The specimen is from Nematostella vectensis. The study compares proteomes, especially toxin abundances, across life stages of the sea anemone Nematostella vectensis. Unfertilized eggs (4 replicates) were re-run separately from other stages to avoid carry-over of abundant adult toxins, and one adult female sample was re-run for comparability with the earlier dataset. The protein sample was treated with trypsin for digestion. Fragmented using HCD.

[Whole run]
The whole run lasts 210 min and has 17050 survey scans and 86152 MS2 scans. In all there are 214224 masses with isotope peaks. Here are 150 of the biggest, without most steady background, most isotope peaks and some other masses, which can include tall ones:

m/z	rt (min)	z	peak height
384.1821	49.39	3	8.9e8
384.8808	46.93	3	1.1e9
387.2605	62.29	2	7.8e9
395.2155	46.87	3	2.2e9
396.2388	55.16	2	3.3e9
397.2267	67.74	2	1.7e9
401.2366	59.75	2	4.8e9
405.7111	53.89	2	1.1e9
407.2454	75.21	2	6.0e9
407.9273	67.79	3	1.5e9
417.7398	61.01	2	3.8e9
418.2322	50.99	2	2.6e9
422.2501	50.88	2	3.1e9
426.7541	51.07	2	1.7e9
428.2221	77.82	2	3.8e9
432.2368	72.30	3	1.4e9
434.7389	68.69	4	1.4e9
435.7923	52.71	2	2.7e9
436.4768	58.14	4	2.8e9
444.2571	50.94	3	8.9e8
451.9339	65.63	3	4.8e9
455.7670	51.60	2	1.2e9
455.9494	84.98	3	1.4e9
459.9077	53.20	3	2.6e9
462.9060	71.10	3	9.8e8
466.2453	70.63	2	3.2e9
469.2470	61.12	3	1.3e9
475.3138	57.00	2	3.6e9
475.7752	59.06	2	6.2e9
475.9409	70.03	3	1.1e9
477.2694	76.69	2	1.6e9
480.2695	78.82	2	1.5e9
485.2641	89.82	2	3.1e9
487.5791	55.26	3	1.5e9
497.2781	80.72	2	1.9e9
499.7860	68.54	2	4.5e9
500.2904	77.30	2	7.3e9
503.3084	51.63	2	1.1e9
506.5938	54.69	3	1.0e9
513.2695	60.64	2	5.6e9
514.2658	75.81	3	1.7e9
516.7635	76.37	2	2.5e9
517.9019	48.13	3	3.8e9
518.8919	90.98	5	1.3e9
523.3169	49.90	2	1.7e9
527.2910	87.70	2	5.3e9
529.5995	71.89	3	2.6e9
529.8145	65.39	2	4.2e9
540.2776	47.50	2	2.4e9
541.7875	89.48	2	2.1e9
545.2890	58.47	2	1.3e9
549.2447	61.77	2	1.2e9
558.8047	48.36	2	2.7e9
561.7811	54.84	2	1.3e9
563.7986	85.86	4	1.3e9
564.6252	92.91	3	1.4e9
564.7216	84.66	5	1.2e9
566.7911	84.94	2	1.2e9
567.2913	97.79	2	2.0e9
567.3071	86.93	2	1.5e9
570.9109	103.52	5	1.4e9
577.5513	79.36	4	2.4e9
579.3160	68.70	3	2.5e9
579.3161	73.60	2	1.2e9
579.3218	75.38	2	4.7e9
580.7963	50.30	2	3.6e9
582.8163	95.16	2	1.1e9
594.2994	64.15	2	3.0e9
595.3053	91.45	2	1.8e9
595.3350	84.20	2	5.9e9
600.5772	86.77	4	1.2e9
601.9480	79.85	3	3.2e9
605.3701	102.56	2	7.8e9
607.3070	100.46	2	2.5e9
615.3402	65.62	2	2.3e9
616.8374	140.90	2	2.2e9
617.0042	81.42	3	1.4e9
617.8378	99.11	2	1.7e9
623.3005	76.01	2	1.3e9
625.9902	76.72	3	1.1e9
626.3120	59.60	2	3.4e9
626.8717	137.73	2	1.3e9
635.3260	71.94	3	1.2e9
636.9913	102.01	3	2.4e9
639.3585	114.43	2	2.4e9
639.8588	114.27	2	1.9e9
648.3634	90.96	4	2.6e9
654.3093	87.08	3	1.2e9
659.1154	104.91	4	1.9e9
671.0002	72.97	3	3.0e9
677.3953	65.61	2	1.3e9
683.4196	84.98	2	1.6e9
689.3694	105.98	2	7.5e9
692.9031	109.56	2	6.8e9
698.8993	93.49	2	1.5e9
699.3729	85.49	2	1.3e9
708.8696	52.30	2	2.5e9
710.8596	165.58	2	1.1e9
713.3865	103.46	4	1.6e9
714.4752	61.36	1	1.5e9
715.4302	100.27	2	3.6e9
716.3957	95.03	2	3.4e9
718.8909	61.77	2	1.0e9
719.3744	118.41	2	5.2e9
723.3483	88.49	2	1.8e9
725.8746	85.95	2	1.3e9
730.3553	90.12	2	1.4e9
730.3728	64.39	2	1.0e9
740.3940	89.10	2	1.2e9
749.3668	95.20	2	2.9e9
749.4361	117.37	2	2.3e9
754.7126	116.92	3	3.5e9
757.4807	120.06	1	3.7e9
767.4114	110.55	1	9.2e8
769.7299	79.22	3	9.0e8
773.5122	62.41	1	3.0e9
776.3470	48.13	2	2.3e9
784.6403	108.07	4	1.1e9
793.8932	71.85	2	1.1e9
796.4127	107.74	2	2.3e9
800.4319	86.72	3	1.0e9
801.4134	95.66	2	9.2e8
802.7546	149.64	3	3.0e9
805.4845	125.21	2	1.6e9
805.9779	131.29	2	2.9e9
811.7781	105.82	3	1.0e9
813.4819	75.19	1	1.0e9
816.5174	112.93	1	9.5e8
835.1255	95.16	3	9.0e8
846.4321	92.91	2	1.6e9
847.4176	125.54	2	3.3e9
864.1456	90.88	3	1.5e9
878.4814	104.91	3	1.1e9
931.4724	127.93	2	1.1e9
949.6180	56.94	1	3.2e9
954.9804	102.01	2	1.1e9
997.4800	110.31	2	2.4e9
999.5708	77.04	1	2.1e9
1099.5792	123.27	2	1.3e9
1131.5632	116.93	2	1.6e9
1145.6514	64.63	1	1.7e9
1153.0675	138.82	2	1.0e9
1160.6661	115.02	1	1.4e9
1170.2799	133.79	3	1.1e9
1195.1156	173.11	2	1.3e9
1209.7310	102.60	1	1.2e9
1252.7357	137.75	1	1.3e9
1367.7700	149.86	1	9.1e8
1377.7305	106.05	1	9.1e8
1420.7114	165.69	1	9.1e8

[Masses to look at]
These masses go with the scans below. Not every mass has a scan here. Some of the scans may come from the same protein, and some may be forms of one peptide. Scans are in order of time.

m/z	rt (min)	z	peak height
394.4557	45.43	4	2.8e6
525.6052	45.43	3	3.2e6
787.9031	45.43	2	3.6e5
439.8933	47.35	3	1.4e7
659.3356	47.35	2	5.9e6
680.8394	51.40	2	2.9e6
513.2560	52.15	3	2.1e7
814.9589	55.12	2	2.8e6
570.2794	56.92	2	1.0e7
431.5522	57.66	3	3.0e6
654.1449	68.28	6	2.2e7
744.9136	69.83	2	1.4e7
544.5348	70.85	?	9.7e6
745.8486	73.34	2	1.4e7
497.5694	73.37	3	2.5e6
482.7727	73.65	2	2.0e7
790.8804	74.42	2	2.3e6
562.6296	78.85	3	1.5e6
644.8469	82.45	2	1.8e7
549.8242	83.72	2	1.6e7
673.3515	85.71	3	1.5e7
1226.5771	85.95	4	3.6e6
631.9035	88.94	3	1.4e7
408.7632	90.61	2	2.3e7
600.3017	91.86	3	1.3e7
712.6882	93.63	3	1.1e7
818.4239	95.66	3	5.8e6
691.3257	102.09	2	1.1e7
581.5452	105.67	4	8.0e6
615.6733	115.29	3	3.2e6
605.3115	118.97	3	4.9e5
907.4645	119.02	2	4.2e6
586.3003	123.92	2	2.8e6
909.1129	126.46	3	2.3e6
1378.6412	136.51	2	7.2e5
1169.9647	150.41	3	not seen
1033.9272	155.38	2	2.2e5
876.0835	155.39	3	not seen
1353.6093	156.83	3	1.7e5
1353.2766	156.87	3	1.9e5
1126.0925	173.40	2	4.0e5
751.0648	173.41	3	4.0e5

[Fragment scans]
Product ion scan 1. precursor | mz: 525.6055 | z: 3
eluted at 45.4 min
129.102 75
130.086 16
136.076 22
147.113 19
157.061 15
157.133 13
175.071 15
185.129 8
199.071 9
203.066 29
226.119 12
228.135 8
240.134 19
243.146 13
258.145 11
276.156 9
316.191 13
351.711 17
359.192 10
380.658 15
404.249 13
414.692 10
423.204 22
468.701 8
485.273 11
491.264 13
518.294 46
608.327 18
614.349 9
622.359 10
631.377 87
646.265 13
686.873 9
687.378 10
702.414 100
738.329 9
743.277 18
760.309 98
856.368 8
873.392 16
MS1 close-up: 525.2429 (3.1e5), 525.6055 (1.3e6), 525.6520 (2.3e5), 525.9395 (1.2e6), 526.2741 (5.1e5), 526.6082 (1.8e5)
Top candidate: SDEKGENIALNKEK, probability 0.99
Peak labels: 147.113: y1, 276.156: y2, 404.249: y3, 518.294: y4, 631.377: y5, 316.191: y5 2+, 702.414: y6, 351.711: y6 2+, 622.359: y11 2+, 686.873: y12 2+, 203.066: b2, 646.265: b6, 760.309: b7, 380.658: b7 2+, 873.392: b8, 129.102: y1-H2O, 130.086: y1-NH3, 258.145: y2-H2O, 614.349: y5-NH3, 743.277: b7-NH3, 856.368: b8-NH3, 175.071: a2, 157.133: int IA-CO, 185.129: int IA, 228.135: int NI, 243.146: int NK, 485.273: int LNKE, 687.378: y12 2+ isotope

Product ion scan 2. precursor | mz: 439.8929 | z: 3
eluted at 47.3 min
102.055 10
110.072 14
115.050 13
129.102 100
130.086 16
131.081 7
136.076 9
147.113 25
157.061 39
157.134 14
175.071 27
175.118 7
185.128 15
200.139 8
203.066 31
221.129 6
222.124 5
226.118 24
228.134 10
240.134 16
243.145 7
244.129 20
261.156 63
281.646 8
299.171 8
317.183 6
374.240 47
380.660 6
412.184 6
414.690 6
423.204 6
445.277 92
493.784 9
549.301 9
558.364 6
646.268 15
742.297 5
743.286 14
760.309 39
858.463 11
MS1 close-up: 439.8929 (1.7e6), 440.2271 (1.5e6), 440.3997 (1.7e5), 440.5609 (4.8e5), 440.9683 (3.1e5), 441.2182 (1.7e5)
Against scan 1, the neutral mass is about 257.14 Da lighter. Shared peaks include scan 1's b2, b6, b7, b7 2+ and y1. Moved by the same mass, divided by the ion's charge: scan 1's y4 to 261.156 (y2 here), y5 to 374.240 (y3 here), y6 to 445.277 (y4 here), y11 2+ to 493.784 (y9 2+ here).
Top candidate: SDEKGENIALNK, probability 0.99
Peak labels: 147.113: y1, 261.156: y2, 131.081: y2 2+, 374.240: y3, 445.277: y4, 558.364: y5, 858.463: y8, 493.784: y9 2+, 203.066: b2, 646.268: b6, 760.309: b7, 380.660: b7 2+, 129.102: y1-H2O, 130.086: y1-NH3, 243.145: y2-H2O, 244.129: y2-NH3, 549.301: y10-H2O 2+, 742.297: b7-H2O, 743.286: b7-NH3, 175.071: a2, 157.134: int IA-CO, 185.128: int IA, 200.139: int NI-CO, 228.134: int NI, 299.171: int NIA, 102.055: E immonium

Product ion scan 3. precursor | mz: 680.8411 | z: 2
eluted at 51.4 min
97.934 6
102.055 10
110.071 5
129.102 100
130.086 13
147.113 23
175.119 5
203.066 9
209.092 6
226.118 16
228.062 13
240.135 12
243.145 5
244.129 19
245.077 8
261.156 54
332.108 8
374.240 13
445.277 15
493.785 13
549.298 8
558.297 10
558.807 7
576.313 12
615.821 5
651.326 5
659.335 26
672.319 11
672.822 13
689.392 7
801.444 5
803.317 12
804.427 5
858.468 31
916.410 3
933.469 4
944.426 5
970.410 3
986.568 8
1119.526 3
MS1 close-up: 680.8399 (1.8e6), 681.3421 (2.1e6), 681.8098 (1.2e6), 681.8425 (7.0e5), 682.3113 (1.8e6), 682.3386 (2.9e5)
Compared with scan 2, this peptide measures about 43.01 Da heavier. Recurring here: scan 2's y1, y2, y3, y4, y8 and y9 2+. Shifted by that mass: that scan's b7 to 803.317.
Top candidate: [Carbamyl]-SDEKGENIALNK, probability 0.90
Peak labels: 147.113: y1, 261.156: y2, 374.240: y3, 445.277: y4, 801.444: y7, 858.468: y8, 986.568: y9, 493.785: y9 2+, 615.821: y11 2+, 803.317: b7, 916.410: b8, 129.102: y1-H2O, 130.086: y1-NH3, 243.145: y2-H2O, 244.129: y2-NH3, 549.298: y10-H2O 2+, 228.062: b2-H2O, 970.410: b9-NH3, 672.319: prec-NH3 2+, 245.077: int DE, 102.055: E immonium, 672.822: prec-NH3 2+ isotope

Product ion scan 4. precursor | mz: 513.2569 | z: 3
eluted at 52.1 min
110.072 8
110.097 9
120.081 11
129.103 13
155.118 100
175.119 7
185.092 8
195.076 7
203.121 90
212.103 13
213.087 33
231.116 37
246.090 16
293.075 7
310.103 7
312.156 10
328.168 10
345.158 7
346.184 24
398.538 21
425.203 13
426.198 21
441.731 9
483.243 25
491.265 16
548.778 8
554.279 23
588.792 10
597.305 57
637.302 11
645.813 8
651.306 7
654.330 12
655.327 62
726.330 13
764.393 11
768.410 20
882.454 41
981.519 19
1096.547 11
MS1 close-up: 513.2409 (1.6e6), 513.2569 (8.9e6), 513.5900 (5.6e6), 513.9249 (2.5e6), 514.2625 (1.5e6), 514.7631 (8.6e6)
Top candidate: VMNPDVNITAHGNR, probability 0.99
Peak labels: 175.119: y1, 346.184: y3, 483.243: y4, 554.279: y5, 655.327: y6, 328.168: y6 2+, 768.410: y7, 882.454: y8, 441.731: y8 2+, 981.519: y9, 491.265: y9 2+, 1096.547: y10, 548.778: y10 2+, 597.305: y11 2+, 398.538: y11 3+, 654.330: y12 2+, 231.116: b2, 345.158: b3, 588.792: y11-NH3 2+, 645.813: y12-NH3 2+, 203.121: a2, 185.092: int PD-CO, 212.103: int NP, 213.087: int PD, 246.090: int MN, 312.156: int PDV, 426.198: int NPDV, 110.072: H immonium

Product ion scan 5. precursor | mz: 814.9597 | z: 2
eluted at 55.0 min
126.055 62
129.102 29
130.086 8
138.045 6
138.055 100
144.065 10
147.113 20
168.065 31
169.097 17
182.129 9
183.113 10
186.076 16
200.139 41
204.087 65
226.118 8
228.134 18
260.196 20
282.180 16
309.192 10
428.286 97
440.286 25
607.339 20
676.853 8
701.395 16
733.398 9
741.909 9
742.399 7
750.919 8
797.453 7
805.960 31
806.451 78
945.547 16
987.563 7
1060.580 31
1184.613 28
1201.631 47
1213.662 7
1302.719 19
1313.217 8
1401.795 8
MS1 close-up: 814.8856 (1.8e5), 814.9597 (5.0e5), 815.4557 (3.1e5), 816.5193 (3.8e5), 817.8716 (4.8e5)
Top candidate: QVVNKDVFRDPALK, probability 0.99
Peak labels: 147.113: y1, 260.196: y2, 428.286: y4, 945.547: y8, 1060.580: y9, 1302.719: y11, 1401.795: y12, 701.395: y12 2+, 228.134: b2, 1201.631: b10, 741.909: b13 2+, 129.102: y1-H2O, 130.086: y1-NH3, 309.192: b3-H2O, 1184.613: b10-NH3, 676.853: b12-NH3 2+, 733.398: b13-NH3 2+, 200.139: a2, 805.960: prec-H2O 2+, 806.451: prec-NH3 2+, 169.097: int PA, 282.180: int PAL

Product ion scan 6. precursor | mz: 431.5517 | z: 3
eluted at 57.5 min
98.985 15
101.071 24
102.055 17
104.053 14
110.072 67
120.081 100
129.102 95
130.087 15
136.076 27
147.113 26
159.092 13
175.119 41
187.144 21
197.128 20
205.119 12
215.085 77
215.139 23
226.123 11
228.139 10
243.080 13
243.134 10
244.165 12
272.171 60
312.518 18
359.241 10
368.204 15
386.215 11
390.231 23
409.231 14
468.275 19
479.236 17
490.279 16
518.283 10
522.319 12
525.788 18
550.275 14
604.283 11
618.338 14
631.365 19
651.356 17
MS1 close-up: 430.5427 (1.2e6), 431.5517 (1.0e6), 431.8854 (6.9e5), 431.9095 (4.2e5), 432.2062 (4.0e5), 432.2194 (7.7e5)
Top candidate: C[Pyro-carbamidomethyl]VDGVKEIHPR, probability 0.75
Peak labels: 175.119: y1, 272.171: y2, 409.231: y3, 205.119: y3 2+, 522.319: y4, 651.356: y5, 390.231: y6 2+, 468.275: y8 2+, 312.518: y8 3+, 525.788: y9 2+, 243.080: b2, 215.085: a2, 102.055: E immonium, 110.072: H immonium

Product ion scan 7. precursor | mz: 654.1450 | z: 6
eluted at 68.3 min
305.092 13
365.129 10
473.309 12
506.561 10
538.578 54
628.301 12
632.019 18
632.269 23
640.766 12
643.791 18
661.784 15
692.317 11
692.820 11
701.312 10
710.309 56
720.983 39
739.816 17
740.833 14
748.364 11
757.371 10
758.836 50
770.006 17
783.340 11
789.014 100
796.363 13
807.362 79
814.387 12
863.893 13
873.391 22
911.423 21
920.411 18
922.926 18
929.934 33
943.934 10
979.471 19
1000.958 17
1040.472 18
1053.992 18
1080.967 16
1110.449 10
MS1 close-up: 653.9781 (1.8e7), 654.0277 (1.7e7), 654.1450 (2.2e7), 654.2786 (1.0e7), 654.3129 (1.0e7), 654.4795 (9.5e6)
Top candidate: TFLGSNSDYC[Carbamidomethyl]VHHAHIPVAVVPPPPEHEESQSHKD selected as M+2, probability 0.60
Peak labels: 661.784: y11 2+, 710.309: y12 2+, 758.836: y13 2+, 807.362: y14 2+, 538.578: y14 3+, 628.301: y17 3+, 920.411: b16 2+, 1053.992: b19 2+

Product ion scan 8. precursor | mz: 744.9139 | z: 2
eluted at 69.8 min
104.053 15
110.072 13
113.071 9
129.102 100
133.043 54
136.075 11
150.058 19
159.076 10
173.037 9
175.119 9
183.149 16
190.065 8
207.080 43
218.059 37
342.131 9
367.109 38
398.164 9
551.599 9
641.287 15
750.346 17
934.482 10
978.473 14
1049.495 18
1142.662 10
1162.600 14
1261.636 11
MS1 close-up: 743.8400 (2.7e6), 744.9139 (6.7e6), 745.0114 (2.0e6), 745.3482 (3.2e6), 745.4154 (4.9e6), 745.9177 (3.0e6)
Top candidate: KVVLALDGSVNSMR, probability 0.90
Peak labels: 175.119: y1, 750.346: y7, 978.473: y9, 1049.495: y10, 1162.600: y11, 1261.636: y12, 104.053: M immonium

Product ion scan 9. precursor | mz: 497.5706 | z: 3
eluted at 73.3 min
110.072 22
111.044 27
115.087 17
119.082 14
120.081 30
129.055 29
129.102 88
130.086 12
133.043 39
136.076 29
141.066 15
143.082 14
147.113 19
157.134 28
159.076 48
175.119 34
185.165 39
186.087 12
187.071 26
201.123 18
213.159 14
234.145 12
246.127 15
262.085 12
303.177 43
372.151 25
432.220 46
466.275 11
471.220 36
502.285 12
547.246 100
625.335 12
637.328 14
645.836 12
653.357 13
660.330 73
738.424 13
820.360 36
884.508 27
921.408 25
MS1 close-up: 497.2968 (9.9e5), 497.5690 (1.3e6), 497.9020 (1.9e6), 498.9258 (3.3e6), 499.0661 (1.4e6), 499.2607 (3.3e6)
Top candidate: DAQGVVTC[Carbamidomethyl]LDEQR, probability 0.99
Peak labels: 175.119: y1, 303.177: y2, 432.220: y3, 547.246: y4, 660.330: y5, 820.360: y6, 921.408: y7, 187.071: b2, 372.151: b4, 471.220: b5, 159.076: a2, 186.087: int QG, 201.123: int VT, 262.085: int TC[Carbamidomethyl], 133.043: C(cam) immonium

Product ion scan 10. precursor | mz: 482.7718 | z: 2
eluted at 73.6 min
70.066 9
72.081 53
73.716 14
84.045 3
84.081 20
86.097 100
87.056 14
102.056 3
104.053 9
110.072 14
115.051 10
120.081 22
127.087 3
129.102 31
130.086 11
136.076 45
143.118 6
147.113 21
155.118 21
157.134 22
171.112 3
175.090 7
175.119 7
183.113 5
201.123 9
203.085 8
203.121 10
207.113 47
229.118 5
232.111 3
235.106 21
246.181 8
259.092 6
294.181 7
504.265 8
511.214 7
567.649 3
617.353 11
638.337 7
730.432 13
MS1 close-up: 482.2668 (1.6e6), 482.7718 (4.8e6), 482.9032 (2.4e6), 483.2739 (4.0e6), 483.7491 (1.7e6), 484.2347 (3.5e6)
Top candidate: AYLLEEVK, probability 0.99
Peak labels: 147.113: y1, 246.181: y2, 504.265: y4, 617.353: y5, 730.432: y6, 235.106: b2, 129.102: y1-H2O, 130.086: y1-NH3, 207.113: a2, 201.123: int EV-CO, 229.118: int EV, 259.092: int EE, 72.081: V immonium, 84.045: E-H2O immonium, 84.081: K-NH3 immonium, 86.097: L/I immonium, 102.056: E immonium, 136.076: Y immonium

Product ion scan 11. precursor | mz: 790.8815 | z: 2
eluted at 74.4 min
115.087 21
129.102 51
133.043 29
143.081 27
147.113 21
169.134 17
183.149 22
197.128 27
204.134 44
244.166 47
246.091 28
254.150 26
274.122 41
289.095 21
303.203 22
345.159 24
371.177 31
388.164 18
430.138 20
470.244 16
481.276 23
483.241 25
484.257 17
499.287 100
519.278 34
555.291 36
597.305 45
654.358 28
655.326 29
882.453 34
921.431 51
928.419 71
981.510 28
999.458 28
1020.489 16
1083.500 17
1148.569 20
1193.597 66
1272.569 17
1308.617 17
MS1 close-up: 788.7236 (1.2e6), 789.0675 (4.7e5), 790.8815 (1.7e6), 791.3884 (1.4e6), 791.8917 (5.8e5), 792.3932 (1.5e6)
Compared with scan 4, this peptide measures about 43.00 Da heavier. Shared peaks include that scan's y4, y6, y8, y9 and y11 2+. Shifted by that mass: scan 4's b2 to 274.122, b3 to 388.164.
Top candidate: [Carbamyl]-VMNPDVNITAHGNR, probability 0.80
Peak labels: 483.241: y4, 655.326: y6, 882.453: y8, 981.510: y9, 1193.597: y11, 597.305: y11 2+, 143.081: b1, 274.122: b2, 388.164: b3, 115.087: a1

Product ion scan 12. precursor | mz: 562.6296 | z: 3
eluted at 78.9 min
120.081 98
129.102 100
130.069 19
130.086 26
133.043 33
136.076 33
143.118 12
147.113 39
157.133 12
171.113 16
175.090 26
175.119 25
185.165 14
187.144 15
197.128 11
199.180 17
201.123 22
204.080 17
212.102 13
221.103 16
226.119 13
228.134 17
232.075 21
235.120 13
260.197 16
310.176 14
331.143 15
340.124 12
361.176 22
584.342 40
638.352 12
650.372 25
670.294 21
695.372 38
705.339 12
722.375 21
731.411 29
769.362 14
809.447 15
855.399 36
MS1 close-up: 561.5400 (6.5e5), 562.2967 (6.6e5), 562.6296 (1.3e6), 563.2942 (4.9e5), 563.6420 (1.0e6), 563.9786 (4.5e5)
Top candidate: KIENVFVC[Carbamidomethyl]GGSALYK selected as M+1, probability 0.99
Peak labels: 147.113: y1, 310.176: y2, 638.352: y6, 695.372: y7, 855.399: y8, 584.342: b5, 731.411: b6, 129.102: y1-H2O, 130.086: y1-NH3, 120.081: F immonium, 133.043: C(cam) immonium, 136.076: Y immonium

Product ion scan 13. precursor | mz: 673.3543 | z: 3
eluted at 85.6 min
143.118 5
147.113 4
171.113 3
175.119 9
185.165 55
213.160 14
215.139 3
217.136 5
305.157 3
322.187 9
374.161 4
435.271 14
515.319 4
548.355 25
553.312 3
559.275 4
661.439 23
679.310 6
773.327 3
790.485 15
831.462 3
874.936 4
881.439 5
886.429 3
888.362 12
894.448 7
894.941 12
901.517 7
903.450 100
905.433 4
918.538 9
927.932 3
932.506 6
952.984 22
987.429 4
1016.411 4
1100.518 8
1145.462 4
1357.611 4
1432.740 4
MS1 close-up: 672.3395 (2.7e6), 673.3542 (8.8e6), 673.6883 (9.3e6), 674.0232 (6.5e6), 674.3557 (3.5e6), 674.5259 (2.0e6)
Top candidate: LVGC[Carbamidomethyl]RPTGGSDQEILLFR, probability 0.99
Peak labels: 175.119: y1, 322.187: y2, 435.271: y3, 548.355: y4, 661.439: y5, 790.485: y6, 918.538: y7, 1432.740: y13, 874.936: y15 2+, 903.450: y16 2+, 952.984: y17 2+, 213.160: b2, 1100.518: b11, 1357.611: b13, 679.310: b13 2+, 305.157: y2-NH3, 901.517: y7-NH3, 894.448: y16-H2O 2+, 894.941: y16-NH3 2+, 185.165: a2, 374.161: int GC[Carbamidomethyl]R

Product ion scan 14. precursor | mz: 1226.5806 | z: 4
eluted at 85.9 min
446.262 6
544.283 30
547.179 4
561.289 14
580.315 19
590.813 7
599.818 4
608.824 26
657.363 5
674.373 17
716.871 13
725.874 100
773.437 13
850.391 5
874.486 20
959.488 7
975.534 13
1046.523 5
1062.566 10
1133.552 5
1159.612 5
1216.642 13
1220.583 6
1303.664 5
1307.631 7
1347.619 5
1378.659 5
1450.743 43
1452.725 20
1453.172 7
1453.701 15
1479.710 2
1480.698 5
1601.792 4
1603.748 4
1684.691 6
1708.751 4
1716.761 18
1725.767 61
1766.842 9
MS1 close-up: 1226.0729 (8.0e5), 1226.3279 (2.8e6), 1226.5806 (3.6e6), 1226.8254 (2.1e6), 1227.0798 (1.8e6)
Top candidate: no confident match

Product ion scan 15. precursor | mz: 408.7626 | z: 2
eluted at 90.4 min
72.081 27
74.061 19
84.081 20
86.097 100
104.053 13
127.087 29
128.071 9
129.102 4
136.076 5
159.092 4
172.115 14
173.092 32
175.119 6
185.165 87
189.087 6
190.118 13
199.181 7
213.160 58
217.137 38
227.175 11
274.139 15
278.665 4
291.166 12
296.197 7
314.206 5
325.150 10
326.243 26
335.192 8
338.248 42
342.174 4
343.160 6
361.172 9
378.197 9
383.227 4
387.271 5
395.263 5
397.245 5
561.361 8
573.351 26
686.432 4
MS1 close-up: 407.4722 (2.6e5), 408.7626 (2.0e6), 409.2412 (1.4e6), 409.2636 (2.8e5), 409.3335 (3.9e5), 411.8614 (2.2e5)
Top candidate: VLSLIGSK, probability 0.85
Peak labels: 291.166: y3, 213.160: b2, 129.102: y1-H2O, 274.139: y3-NH3, 395.263: b4-H2O, 185.165: a2, 199.181: int LI-CO, 227.175: int LI, 296.197: int LSL-H2O, 314.206: int LSL, 72.081: V immonium, 84.081: K-NH3 immonium, 86.097: L/I immonium

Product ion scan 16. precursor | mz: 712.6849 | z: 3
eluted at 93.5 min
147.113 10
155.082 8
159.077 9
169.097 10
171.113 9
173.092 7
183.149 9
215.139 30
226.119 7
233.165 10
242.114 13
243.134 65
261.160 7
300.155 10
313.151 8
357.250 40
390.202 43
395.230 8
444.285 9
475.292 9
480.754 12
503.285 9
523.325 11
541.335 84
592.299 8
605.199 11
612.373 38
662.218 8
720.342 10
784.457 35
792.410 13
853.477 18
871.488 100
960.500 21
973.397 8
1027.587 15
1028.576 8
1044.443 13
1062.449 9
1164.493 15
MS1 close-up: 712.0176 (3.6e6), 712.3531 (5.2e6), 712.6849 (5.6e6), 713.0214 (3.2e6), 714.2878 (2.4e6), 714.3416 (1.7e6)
Top candidate: EADEFYHVAIPASLTSEQK selected as M+1, probability 0.85
Peak labels: 147.113: y1, 592.299: y5, 792.410: y7, 960.500: y9, 480.754: y9 2+, 1062.449: b9, 973.397: b8-H2O, 1044.443: b9-H2O, 173.092: a2

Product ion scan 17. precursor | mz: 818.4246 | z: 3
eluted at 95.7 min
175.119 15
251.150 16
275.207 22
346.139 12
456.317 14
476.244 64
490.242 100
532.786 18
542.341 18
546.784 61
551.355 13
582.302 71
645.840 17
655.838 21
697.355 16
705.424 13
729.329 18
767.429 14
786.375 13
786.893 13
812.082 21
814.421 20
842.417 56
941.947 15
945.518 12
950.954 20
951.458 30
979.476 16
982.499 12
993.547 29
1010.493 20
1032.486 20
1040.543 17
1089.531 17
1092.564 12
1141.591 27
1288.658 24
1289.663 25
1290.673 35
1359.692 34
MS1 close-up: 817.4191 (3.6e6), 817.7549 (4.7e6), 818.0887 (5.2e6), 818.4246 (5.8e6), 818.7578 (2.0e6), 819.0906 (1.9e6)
Top candidate: MERPSQLHLAFTC[Carbamidomethyl]LSEYLKK selected as M+2, probability 0.99
Peak labels: 275.207: y2, 551.355: y4, 767.429: y6, 1040.543: y8, 1141.591: y9, 1288.658: y10, 1359.692: y11, 729.329: b6, 842.417: b7, 979.476: b8, 490.242: b8 2+, 1092.564: b9, 546.784: b9 2+, 582.302: b10 2+, 655.838: b11 2+, 786.375: b13 2+, 950.954: b16 2+, 1032.486: b17 2+, 697.355: b12-H2O 2+, 941.947: b16-H2O 2+, 814.421: a7, 812.082: prec-NH3 3+, 251.150: int LH, 951.458: b16 2+ isotope, 1289.663: y10 isotope, 1290.673: y10 2nd isotope

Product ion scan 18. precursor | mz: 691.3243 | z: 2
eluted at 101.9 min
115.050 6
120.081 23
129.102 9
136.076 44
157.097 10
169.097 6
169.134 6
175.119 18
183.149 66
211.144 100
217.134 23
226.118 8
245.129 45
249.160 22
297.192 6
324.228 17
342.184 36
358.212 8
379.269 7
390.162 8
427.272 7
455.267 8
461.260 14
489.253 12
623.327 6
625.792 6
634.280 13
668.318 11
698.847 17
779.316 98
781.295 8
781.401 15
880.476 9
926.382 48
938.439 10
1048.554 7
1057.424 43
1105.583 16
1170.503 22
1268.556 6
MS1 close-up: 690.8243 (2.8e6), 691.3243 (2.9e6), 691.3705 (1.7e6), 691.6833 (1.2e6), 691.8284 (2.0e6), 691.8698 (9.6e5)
Top candidate: IPLMFPSMC[Carbamidomethyl]ER selected as M+1, probability 0.80
Peak labels: 175.119: y1, 779.316: y6, 390.162: y6 2+, 926.382: y7, 1057.424: y8, 1170.503: y9, 634.280: y10 2+, 211.144: b2, 324.228: b3, 455.267: b4, 183.149: a2, 427.272: a4, 217.134: int FP-CO, 245.129: int FP, 342.184: int PLM, 489.253: int PLMF, 120.081: F immonium

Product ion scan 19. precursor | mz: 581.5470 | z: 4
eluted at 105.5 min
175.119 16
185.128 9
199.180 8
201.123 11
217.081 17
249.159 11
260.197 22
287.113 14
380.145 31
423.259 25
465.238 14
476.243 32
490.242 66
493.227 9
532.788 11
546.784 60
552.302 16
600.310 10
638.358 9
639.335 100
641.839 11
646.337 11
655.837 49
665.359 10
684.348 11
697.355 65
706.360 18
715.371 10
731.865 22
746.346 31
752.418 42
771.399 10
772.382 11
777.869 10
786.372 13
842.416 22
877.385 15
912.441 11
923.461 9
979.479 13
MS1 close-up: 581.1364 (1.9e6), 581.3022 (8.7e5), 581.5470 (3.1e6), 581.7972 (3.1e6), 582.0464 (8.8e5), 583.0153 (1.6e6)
Top candidate: MERPSQLHLAFTC[Carbamidomethyl]LSEYLK, probability 0.99
Peak labels: 260.197: y2, 423.259: y3, 552.302: y4, 639.335: y5, 752.418: y6, 912.441: y7, 842.416: b7, 979.479: b8, 490.242: b8 2+, 546.784: b9 2+, 655.837: b11 2+, 706.360: b12 2+, 786.372: b13 2+, 697.355: b12-H2O 2+, 777.869: b13-NH3 2+, 185.128: int LA, 201.123: int LS, 217.081: int SE, 380.145: int SEY, 493.227: int LSEY

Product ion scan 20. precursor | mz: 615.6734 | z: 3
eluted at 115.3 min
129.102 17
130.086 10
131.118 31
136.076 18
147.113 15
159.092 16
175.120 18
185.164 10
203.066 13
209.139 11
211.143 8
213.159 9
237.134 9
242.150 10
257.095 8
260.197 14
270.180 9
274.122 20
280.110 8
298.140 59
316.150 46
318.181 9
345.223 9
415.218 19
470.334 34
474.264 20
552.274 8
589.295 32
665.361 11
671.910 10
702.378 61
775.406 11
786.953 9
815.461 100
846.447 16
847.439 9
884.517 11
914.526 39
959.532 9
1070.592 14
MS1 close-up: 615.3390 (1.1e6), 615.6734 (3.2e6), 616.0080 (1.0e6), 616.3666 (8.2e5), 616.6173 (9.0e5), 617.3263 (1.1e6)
Top candidate: LC[Carbamidomethyl]FGLALWNGKDPILK, probability 0.90
Peak labels: 147.113: y1, 260.197: y2, 470.334: y4, 884.517: y8, 1070.592: y9, 274.122: b2, 775.406: b7, 129.102: y1-H2O, 130.086: y1-NH3, 159.092: W immonium

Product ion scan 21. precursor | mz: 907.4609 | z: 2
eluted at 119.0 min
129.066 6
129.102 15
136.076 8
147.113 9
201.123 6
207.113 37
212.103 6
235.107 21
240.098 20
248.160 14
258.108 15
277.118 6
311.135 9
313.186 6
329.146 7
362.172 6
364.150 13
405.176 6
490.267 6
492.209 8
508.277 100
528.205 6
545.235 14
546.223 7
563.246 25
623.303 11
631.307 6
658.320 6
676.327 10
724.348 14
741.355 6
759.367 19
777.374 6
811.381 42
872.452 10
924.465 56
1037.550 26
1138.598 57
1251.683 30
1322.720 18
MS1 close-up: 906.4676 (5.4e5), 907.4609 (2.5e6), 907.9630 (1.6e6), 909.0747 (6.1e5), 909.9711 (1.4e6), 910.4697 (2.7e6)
Top candidate: SFEQALTILSTDPYTK, probability 0.99
Peak labels: 147.113: y1, 248.160: y2, 508.277: y4, 623.303: y5, 724.348: y6, 811.381: y7, 924.465: y8, 1037.550: y9, 1138.598: y10, 1251.683: y11, 1322.720: y12, 235.107: b2, 364.150: b3, 492.209: b4, 563.246: b5, 676.327: b6, 777.374: b7, 129.102: y1-H2O, 490.267: y4-H2O, 545.235: b5-H2O, 546.223: b5-NH3, 658.320: b6-H2O, 759.367: b7-H2O, 872.452: b8-H2O, 207.113: a2, 201.123: int LS, 240.098: int EQ-H2O, 258.108: int EQ, 277.118: int FE, 311.135: int EQA-H2O, 313.186: int QAL, 329.146: int EQA, 362.172: int PYT, 405.176: int FEQ, 136.076: Y immonium

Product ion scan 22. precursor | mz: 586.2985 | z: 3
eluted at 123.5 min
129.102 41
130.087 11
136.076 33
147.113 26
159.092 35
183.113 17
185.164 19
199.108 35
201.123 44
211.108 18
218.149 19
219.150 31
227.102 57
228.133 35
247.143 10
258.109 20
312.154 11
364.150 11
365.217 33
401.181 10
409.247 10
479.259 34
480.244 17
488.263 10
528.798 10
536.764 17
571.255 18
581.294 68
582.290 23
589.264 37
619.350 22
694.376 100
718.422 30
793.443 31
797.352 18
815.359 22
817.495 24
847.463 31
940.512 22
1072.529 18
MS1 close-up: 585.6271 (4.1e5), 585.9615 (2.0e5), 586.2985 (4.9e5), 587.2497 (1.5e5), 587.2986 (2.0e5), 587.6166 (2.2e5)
Top candidate: QSLMEPEFVLTDFAK selected as M+2, probability 0.99
Peak labels: 147.113: y1, 218.149: y2, 365.217: y3, 183.113: y3 2+, 480.244: y4, 581.294: y5, 694.376: y6, 793.443: y7, 940.512: y8, 589.264: b5, 815.359: b7, 129.102: y1-H2O, 130.087: y1-NH3, 201.123: y2-NH3, 312.154: b3-NH3, 571.255: b5-H2O, 797.352: b7-H2O, 199.108: int EP-CO, 219.150: int FV-CO, 227.102: int EP, 247.143: int FV, 364.150: int TDF

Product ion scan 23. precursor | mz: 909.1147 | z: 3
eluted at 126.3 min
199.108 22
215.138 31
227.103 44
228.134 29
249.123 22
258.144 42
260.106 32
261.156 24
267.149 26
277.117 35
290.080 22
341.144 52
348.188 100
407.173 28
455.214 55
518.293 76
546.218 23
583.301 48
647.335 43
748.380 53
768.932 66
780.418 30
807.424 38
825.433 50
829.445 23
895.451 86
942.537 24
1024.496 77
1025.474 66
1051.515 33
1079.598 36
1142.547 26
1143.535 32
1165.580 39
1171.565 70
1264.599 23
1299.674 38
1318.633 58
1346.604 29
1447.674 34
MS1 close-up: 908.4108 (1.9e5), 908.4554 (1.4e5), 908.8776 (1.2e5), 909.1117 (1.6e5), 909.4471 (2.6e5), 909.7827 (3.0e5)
Top candidate: EIKPELDPENLEFFEFTEGISNK, probability 0.99
Peak labels: 261.156: y2, 348.188: y3, 518.293: y5, 647.335: y6, 748.380: y7, 895.451: y8, 1024.496: y9, 1171.565: y10, 1318.633: y11, 1447.674: y12, 825.433: b7, 1165.580: b10, 807.424: b7-H2O, 215.138: a2, 199.108: int PE-CO, 227.103: int PE, 228.134: int NL, 249.123: int FT, 258.144: int GIS, 277.117: int EF, 341.144: int PEN, 455.214: int PELD

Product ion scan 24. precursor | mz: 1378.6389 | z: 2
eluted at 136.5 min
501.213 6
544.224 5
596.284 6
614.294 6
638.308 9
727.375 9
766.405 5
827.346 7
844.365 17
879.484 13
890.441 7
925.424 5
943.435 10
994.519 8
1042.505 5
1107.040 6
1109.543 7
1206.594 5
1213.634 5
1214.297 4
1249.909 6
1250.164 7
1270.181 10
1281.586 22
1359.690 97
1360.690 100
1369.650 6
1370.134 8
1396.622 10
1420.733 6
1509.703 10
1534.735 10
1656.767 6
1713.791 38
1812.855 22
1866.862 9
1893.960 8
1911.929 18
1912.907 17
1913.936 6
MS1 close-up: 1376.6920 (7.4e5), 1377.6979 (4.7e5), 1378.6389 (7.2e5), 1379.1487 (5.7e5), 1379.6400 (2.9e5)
Top candidate: LDDAESNVVVGFLDGDDDLKNAFMR selected as M+1, probability 0.90
Peak labels: 638.308: y5, 766.405: y6, 879.484: y7, 994.519: y8, 1109.543: y9, 1281.586: y11, 1396.622: y12, 1509.703: y13, 1656.767: y14, 1713.791: y15, 1812.855: y16, 1911.929: y17, 1206.594: y22 2+, 544.224: b5, 844.365: b8, 943.435: b9, 1042.505: b10, 1359.690: b13, 827.346: b8-NH3, 925.424: b9-H2O, 1369.650: prec-NH3 2+, 1360.690: b13 isotope

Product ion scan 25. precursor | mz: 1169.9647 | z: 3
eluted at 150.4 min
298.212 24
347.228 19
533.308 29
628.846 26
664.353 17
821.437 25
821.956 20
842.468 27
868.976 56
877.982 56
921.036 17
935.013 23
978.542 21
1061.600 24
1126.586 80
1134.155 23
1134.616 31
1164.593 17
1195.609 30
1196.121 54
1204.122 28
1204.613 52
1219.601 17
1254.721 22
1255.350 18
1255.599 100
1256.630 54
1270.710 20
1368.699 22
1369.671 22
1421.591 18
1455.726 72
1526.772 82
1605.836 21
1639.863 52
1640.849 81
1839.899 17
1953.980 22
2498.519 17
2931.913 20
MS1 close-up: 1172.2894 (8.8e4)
Top candidate: no peptide assigned

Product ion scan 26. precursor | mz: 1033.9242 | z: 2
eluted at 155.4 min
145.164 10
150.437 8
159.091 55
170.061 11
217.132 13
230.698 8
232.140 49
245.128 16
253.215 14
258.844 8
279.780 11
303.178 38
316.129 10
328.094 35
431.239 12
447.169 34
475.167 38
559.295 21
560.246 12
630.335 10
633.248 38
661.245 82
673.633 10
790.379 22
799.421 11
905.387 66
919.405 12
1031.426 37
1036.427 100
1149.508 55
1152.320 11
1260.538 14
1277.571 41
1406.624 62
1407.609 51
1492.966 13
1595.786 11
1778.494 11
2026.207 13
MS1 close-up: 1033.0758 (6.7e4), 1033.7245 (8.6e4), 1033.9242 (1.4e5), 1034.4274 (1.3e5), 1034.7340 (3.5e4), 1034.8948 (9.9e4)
Top candidate: C[Pyro-carbamidomethyl]SPFWEQLMDC[Carbamidomethyl]AQQAGR, probability 0.70
Peak labels: 232.140: y2, 303.178: y3, 431.239: y4, 559.295: y5, 630.335: y6, 905.387: y8, 1036.427: y9, 1149.508: y10, 1277.571: y11, 1406.624: y12, 328.094: b3, 475.167: b4, 661.245: b5, 1031.426: b8, 1260.538: y11-NH3, 447.169: a4, 633.248: a5, 217.132: int PF-CO, 245.128: int PF, 316.129: int WE, 560.246: int PFWE, 159.091: W immonium

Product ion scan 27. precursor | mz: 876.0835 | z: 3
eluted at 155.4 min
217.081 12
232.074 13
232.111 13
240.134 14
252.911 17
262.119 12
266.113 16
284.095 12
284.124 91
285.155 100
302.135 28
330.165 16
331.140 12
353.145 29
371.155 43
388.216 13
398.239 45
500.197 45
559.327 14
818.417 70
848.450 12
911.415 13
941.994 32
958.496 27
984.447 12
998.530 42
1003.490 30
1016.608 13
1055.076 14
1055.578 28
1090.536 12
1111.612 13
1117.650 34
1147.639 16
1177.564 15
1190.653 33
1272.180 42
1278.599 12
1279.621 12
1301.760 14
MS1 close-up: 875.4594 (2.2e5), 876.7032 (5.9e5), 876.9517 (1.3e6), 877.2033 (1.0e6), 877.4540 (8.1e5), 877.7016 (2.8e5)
Top candidate: [Carbamyl]-QLLFNFPADQMTSSGQPFWSGPK, probability 0.40
Peak labels: 388.216: y4, 818.417: y7, 1003.490: y9, 1090.536: y10, 1177.564: y11, 1278.599: y12, 984.447: y18 2+, 285.155: b2, 398.239: b3, 284.124: int PAD, 331.140: int WSG

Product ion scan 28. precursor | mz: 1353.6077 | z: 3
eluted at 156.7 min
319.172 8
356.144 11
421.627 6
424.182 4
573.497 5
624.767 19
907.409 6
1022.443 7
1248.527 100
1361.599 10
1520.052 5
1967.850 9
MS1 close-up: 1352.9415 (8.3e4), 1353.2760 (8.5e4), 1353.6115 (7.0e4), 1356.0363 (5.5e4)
Top candidate: FNPIYQLLYFDC[Carbamidomethyl]LEC[Carbamidomethyl]LPEESYIPEDQC[Carbamidomethyl]QATGSR selected as M+3, probability 0.30 / FN[Deamidated]PIYQLLYFDC[Carbamidomethyl]LEC[Carbamidomethyl]LPEESYIPEDQC[Carbamidomethyl]QATGSR selected as M+2, probability 0.25 / FNPIYQ[Deamidated]LLYFDC[Carbamidomethyl]LEC[Carbamidomethyl]LPEESYIPEDQC[Carbamidomethyl]QATGSR selected as M+2, probability 0.05
Peak labels under the best match: 319.172: y3, 907.409: y8, 1022.443: y9, 1248.527: y11, 624.767: y11 2+, 1361.599: y12, 356.144: int PEE

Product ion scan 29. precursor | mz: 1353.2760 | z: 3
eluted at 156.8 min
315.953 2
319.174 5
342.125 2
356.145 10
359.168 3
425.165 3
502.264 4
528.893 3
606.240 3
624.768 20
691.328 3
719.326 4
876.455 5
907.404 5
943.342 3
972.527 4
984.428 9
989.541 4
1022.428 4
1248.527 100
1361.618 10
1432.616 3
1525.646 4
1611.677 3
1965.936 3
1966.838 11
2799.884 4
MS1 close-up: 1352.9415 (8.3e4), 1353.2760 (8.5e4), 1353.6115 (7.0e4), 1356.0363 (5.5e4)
Top candidate: FNPIYQLLYFDC[Carbamidomethyl]LEC[Carbamidomethyl]LPEESYIPEDQC[Carbamidomethyl]QATGSR selected as M+2, probability 0.90
Peak labels: 319.174: y3, 907.404: y8, 1022.428: y9, 1248.527: y11, 624.768: y11 2+, 1361.618: y12, 1611.677: y14, 1966.838: y17, 359.168: b3, 876.455: b7, 989.541: b8, 1525.646: y25-NH3 2+, 972.527: b8-NH3, 356.145: int PEE, 502.264: int PIYQ, 606.240: int PEESY, 719.326: int PEESYI

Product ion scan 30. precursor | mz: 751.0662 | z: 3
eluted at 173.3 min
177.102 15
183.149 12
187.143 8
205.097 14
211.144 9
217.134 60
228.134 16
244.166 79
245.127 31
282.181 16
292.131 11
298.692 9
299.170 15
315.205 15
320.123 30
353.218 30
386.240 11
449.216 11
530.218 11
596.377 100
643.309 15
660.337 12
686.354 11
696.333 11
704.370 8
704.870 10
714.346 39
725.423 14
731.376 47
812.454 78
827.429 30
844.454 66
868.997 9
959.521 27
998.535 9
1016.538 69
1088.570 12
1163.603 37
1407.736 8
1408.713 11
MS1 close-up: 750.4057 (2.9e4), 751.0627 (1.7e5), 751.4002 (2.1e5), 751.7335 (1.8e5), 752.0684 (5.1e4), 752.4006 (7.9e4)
Top candidate: N[Deamidated]GFINLALPFFGFSEPIAAPK, probability 0.90
Peak labels: 244.166: y2, 315.205: y3, 386.240: y4, 596.377: y6, 298.692: y6 2+, 725.423: y7, 812.454: y8, 959.521: y9, 1016.538: y10, 1163.603: y11, 1407.736: y13, 704.370: y13 2+, 320.123: b3, 660.337: b6, 731.376: b7, 844.454: b8, 1088.570: b10, 998.535: y10-H2O, 530.218: b5-NH3, 643.309: b6-NH3, 714.346: b7-NH3, 827.429: b8-NH3, 292.131: a3, 177.102: int GF-CO, 183.149: int LP-CO, 205.097: int GF, 211.144: int LP, 217.134: int PF-CO, 228.134: int IN, 245.127: int PF, 282.181: int ALP, 299.170: int NLA, 353.218: int PIAA, 449.216: int PFFG, 704.870: y13 2+ isotope

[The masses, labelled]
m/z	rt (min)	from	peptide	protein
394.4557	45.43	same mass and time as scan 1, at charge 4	SDEKGENIALNKEK	Uncharacterized protein (A7S0B2)
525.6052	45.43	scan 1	SDEKGENIALNKEK	Uncharacterized protein (A7S0B2)
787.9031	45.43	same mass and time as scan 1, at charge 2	SDEKGENIALNKEK	Uncharacterized protein (A7S0B2)
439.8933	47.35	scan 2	SDEKGENIALNK	Uncharacterized protein (A7S0B2)
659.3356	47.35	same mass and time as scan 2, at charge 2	SDEKGENIALNK	Uncharacterized protein (A7S0B2)
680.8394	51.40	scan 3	[Carbamyl]-SDEKGENIALNK	Uncharacterized protein (A7S0B2)
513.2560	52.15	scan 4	VMNPDVNITAHGNR	E1 ubiquitin-activating enzyme (A7SSG6)
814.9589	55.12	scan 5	QVVNKDVFRDPALK	60S ribosomal protein L27 (A7S072)
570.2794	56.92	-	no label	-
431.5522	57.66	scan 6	C[Pyro-carbamidomethyl]VDGVKEIHPR (uncertain)	Uncharacterized protein (A7S0B2), if the peptide is right
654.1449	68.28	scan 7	TFLGSNSDYC[Carbamidomethyl]VHHAHIPVAVVPPPPEHEESQSHKD selected as M+2 (uncertain)	UspA domain-containing protein (A7SDN9), if the peptide is right
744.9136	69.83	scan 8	KVVLALDGSVNSMR	UspA domain-containing protein (A7SDN9)
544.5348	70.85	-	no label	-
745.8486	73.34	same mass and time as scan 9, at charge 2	DAQGVVTC[Carbamidomethyl]LDEQR	E1 ubiquitin-activating enzyme (A7SSG6)
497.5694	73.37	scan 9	DAQGVVTC[Carbamidomethyl]LDEQR	E1 ubiquitin-activating enzyme (A7SSG6)
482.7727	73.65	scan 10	AYLLEEVK	etnk
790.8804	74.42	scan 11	[Carbamyl]-VMNPDVNITAHGNR (uncertain)	E1 ubiquitin-activating enzyme (A7SSG6), if the peptide is right
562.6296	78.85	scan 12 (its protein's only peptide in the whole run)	KIENVFVC[Carbamidomethyl]GGSALYK selected as M+1	dihydrofolate reductase (A7SCT0) (rests on one peptide)
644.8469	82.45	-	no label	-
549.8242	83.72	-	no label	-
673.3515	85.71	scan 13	LVGC[Carbamidomethyl]RPTGGSDQEILLFR	etnk
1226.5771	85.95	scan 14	no label	-
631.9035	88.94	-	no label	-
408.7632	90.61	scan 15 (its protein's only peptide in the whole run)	VLSLIGSK	Chromodomain-helicase-DNA-binding protein 1-like protein (A7SWF7) (rests on one peptide)
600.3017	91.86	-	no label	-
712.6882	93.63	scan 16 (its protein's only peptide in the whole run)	EADEFYHVAIPASLTSEQK selected as M+1	Mannosylglycerate hydrolase MGH1-like glycoside hydrolase domain-containing protein (A7S8Q8) (rests on one peptide)
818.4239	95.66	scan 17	MERPSQLHLAFTC[Carbamidomethyl]LSEYLKK selected as M+2	E1 ubiquitin-activating enzyme (A7SSG6)
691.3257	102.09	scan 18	IPLMFPSMC[Carbamidomethyl]ER selected as M+1 (uncertain)	C2 domain-containing protein (A7RZG6), if the peptide is right
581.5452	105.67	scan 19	MERPSQLHLAFTC[Carbamidomethyl]LSEYLK	E1 ubiquitin-activating enzyme (A7SSG6)
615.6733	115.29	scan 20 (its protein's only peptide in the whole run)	LC[Carbamidomethyl]FGLALWNGKDPILK	Mannosylglycerate hydrolase MGH1-like glycoside hydrolase domain-containing protein (A7S8Q8) (rests on one peptide)
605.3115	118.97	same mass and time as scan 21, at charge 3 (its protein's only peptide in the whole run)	SFEQALTILSTDPYTK	dihydrofolate reductase (A7SCT0) (rests on one peptide)
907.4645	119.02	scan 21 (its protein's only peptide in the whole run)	SFEQALTILSTDPYTK	dihydrofolate reductase (A7SCT0) (rests on one peptide)
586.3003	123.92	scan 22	QSLMEPEFVLTDFAK selected as M+2	E1 ubiquitin-activating enzyme (A7SSG6)
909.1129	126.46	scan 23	EIKPELDPENLEFFEFTEGISNK	etnk
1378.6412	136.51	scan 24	LDDAESNVVVGFLDGDDDLKNAFMR selected as M+1	Protein disulfide-isomerase (A7SXD7)
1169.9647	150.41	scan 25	no label	-
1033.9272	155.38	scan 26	C[Pyro-carbamidomethyl]SPFWEQLMDC[Carbamidomethyl]AQQAGR (uncertain)	NADH dehydrogenase [ubiquinone] iron-sulfur protein 5 (A7S2C3), if the peptide is right
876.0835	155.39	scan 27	[Carbamyl]-QLLFNFPADQMTSSGQPFWSGPK (only a guess)	E1 ubiquitin-activating enzyme (A7SSG6), if the peptide is right
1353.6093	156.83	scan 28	FNPIYQLLYFDC[Carbamidomethyl]LEC[Carbamidomethyl]LPEESYIPEDQC[Carbamidomethyl]QATGSR selected as M+3 (only a guess)	E1 ubiquitin-activating enzyme (A7SSG6), if the peptide is right
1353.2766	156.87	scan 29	FNPIYQLLYFDC[Carbamidomethyl]LEC[Carbamidomethyl]LPEESYIPEDQC[Carbamidomethyl]QATGSR selected as M+2	E1 ubiquitin-activating enzyme (A7SSG6)
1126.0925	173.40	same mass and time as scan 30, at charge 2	N[Deamidated]GFINLALPFFGFSEPIAAPK	E1 ubiquitin-activating enzyme (A7SSG6)
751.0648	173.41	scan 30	N[Deamidated]GFINLALPFFGFSEPIAAPK	E1 ubiquitin-activating enzyme (A7SSG6)

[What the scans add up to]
- Scans 1, 2 and 3: 2 peptides of Uncharacterized protein (NEMVEDRAFT_v1g241950, A7S0B2). These scans cover residues 121-134 of its 157 residues. Scan 6 may belong here too.
- Scans 4, 9, 17, 19, 22, 29 and 30: 7 peptides of E1 ubiquitin-activating enzyme (NEMVEDRAFT_v1g129964, A7SSG6). These scans cover residues 180-192, 261-295, 368-400, 488-501 and 873-893 of its 1007 residues. Scans 11, 27 and 28 may belong here too.
- Scans 10, 13 and 23: 3 peptides of Probable ethanolamine kinase (etnk, A7SK27). These scans cover residues 25-65 and 181-188 of its 349 residues.
- Scans 12 and 21: 2 peptides of dihydrofolate reductase (NEMVEDRAFT_v1g210271, A7SCT0). These scans cover residues 94-124 of its 187 residues.
- Scans 16 and 20: 2 peptides of Mannosylglycerate hydrolase MGH1-like glycoside hydrolase domain-containing protein (NEMVEDRAFT_v1g243615, A7S8Q8). These scans cover residues 79-94 and 354-372 of its 894 residues.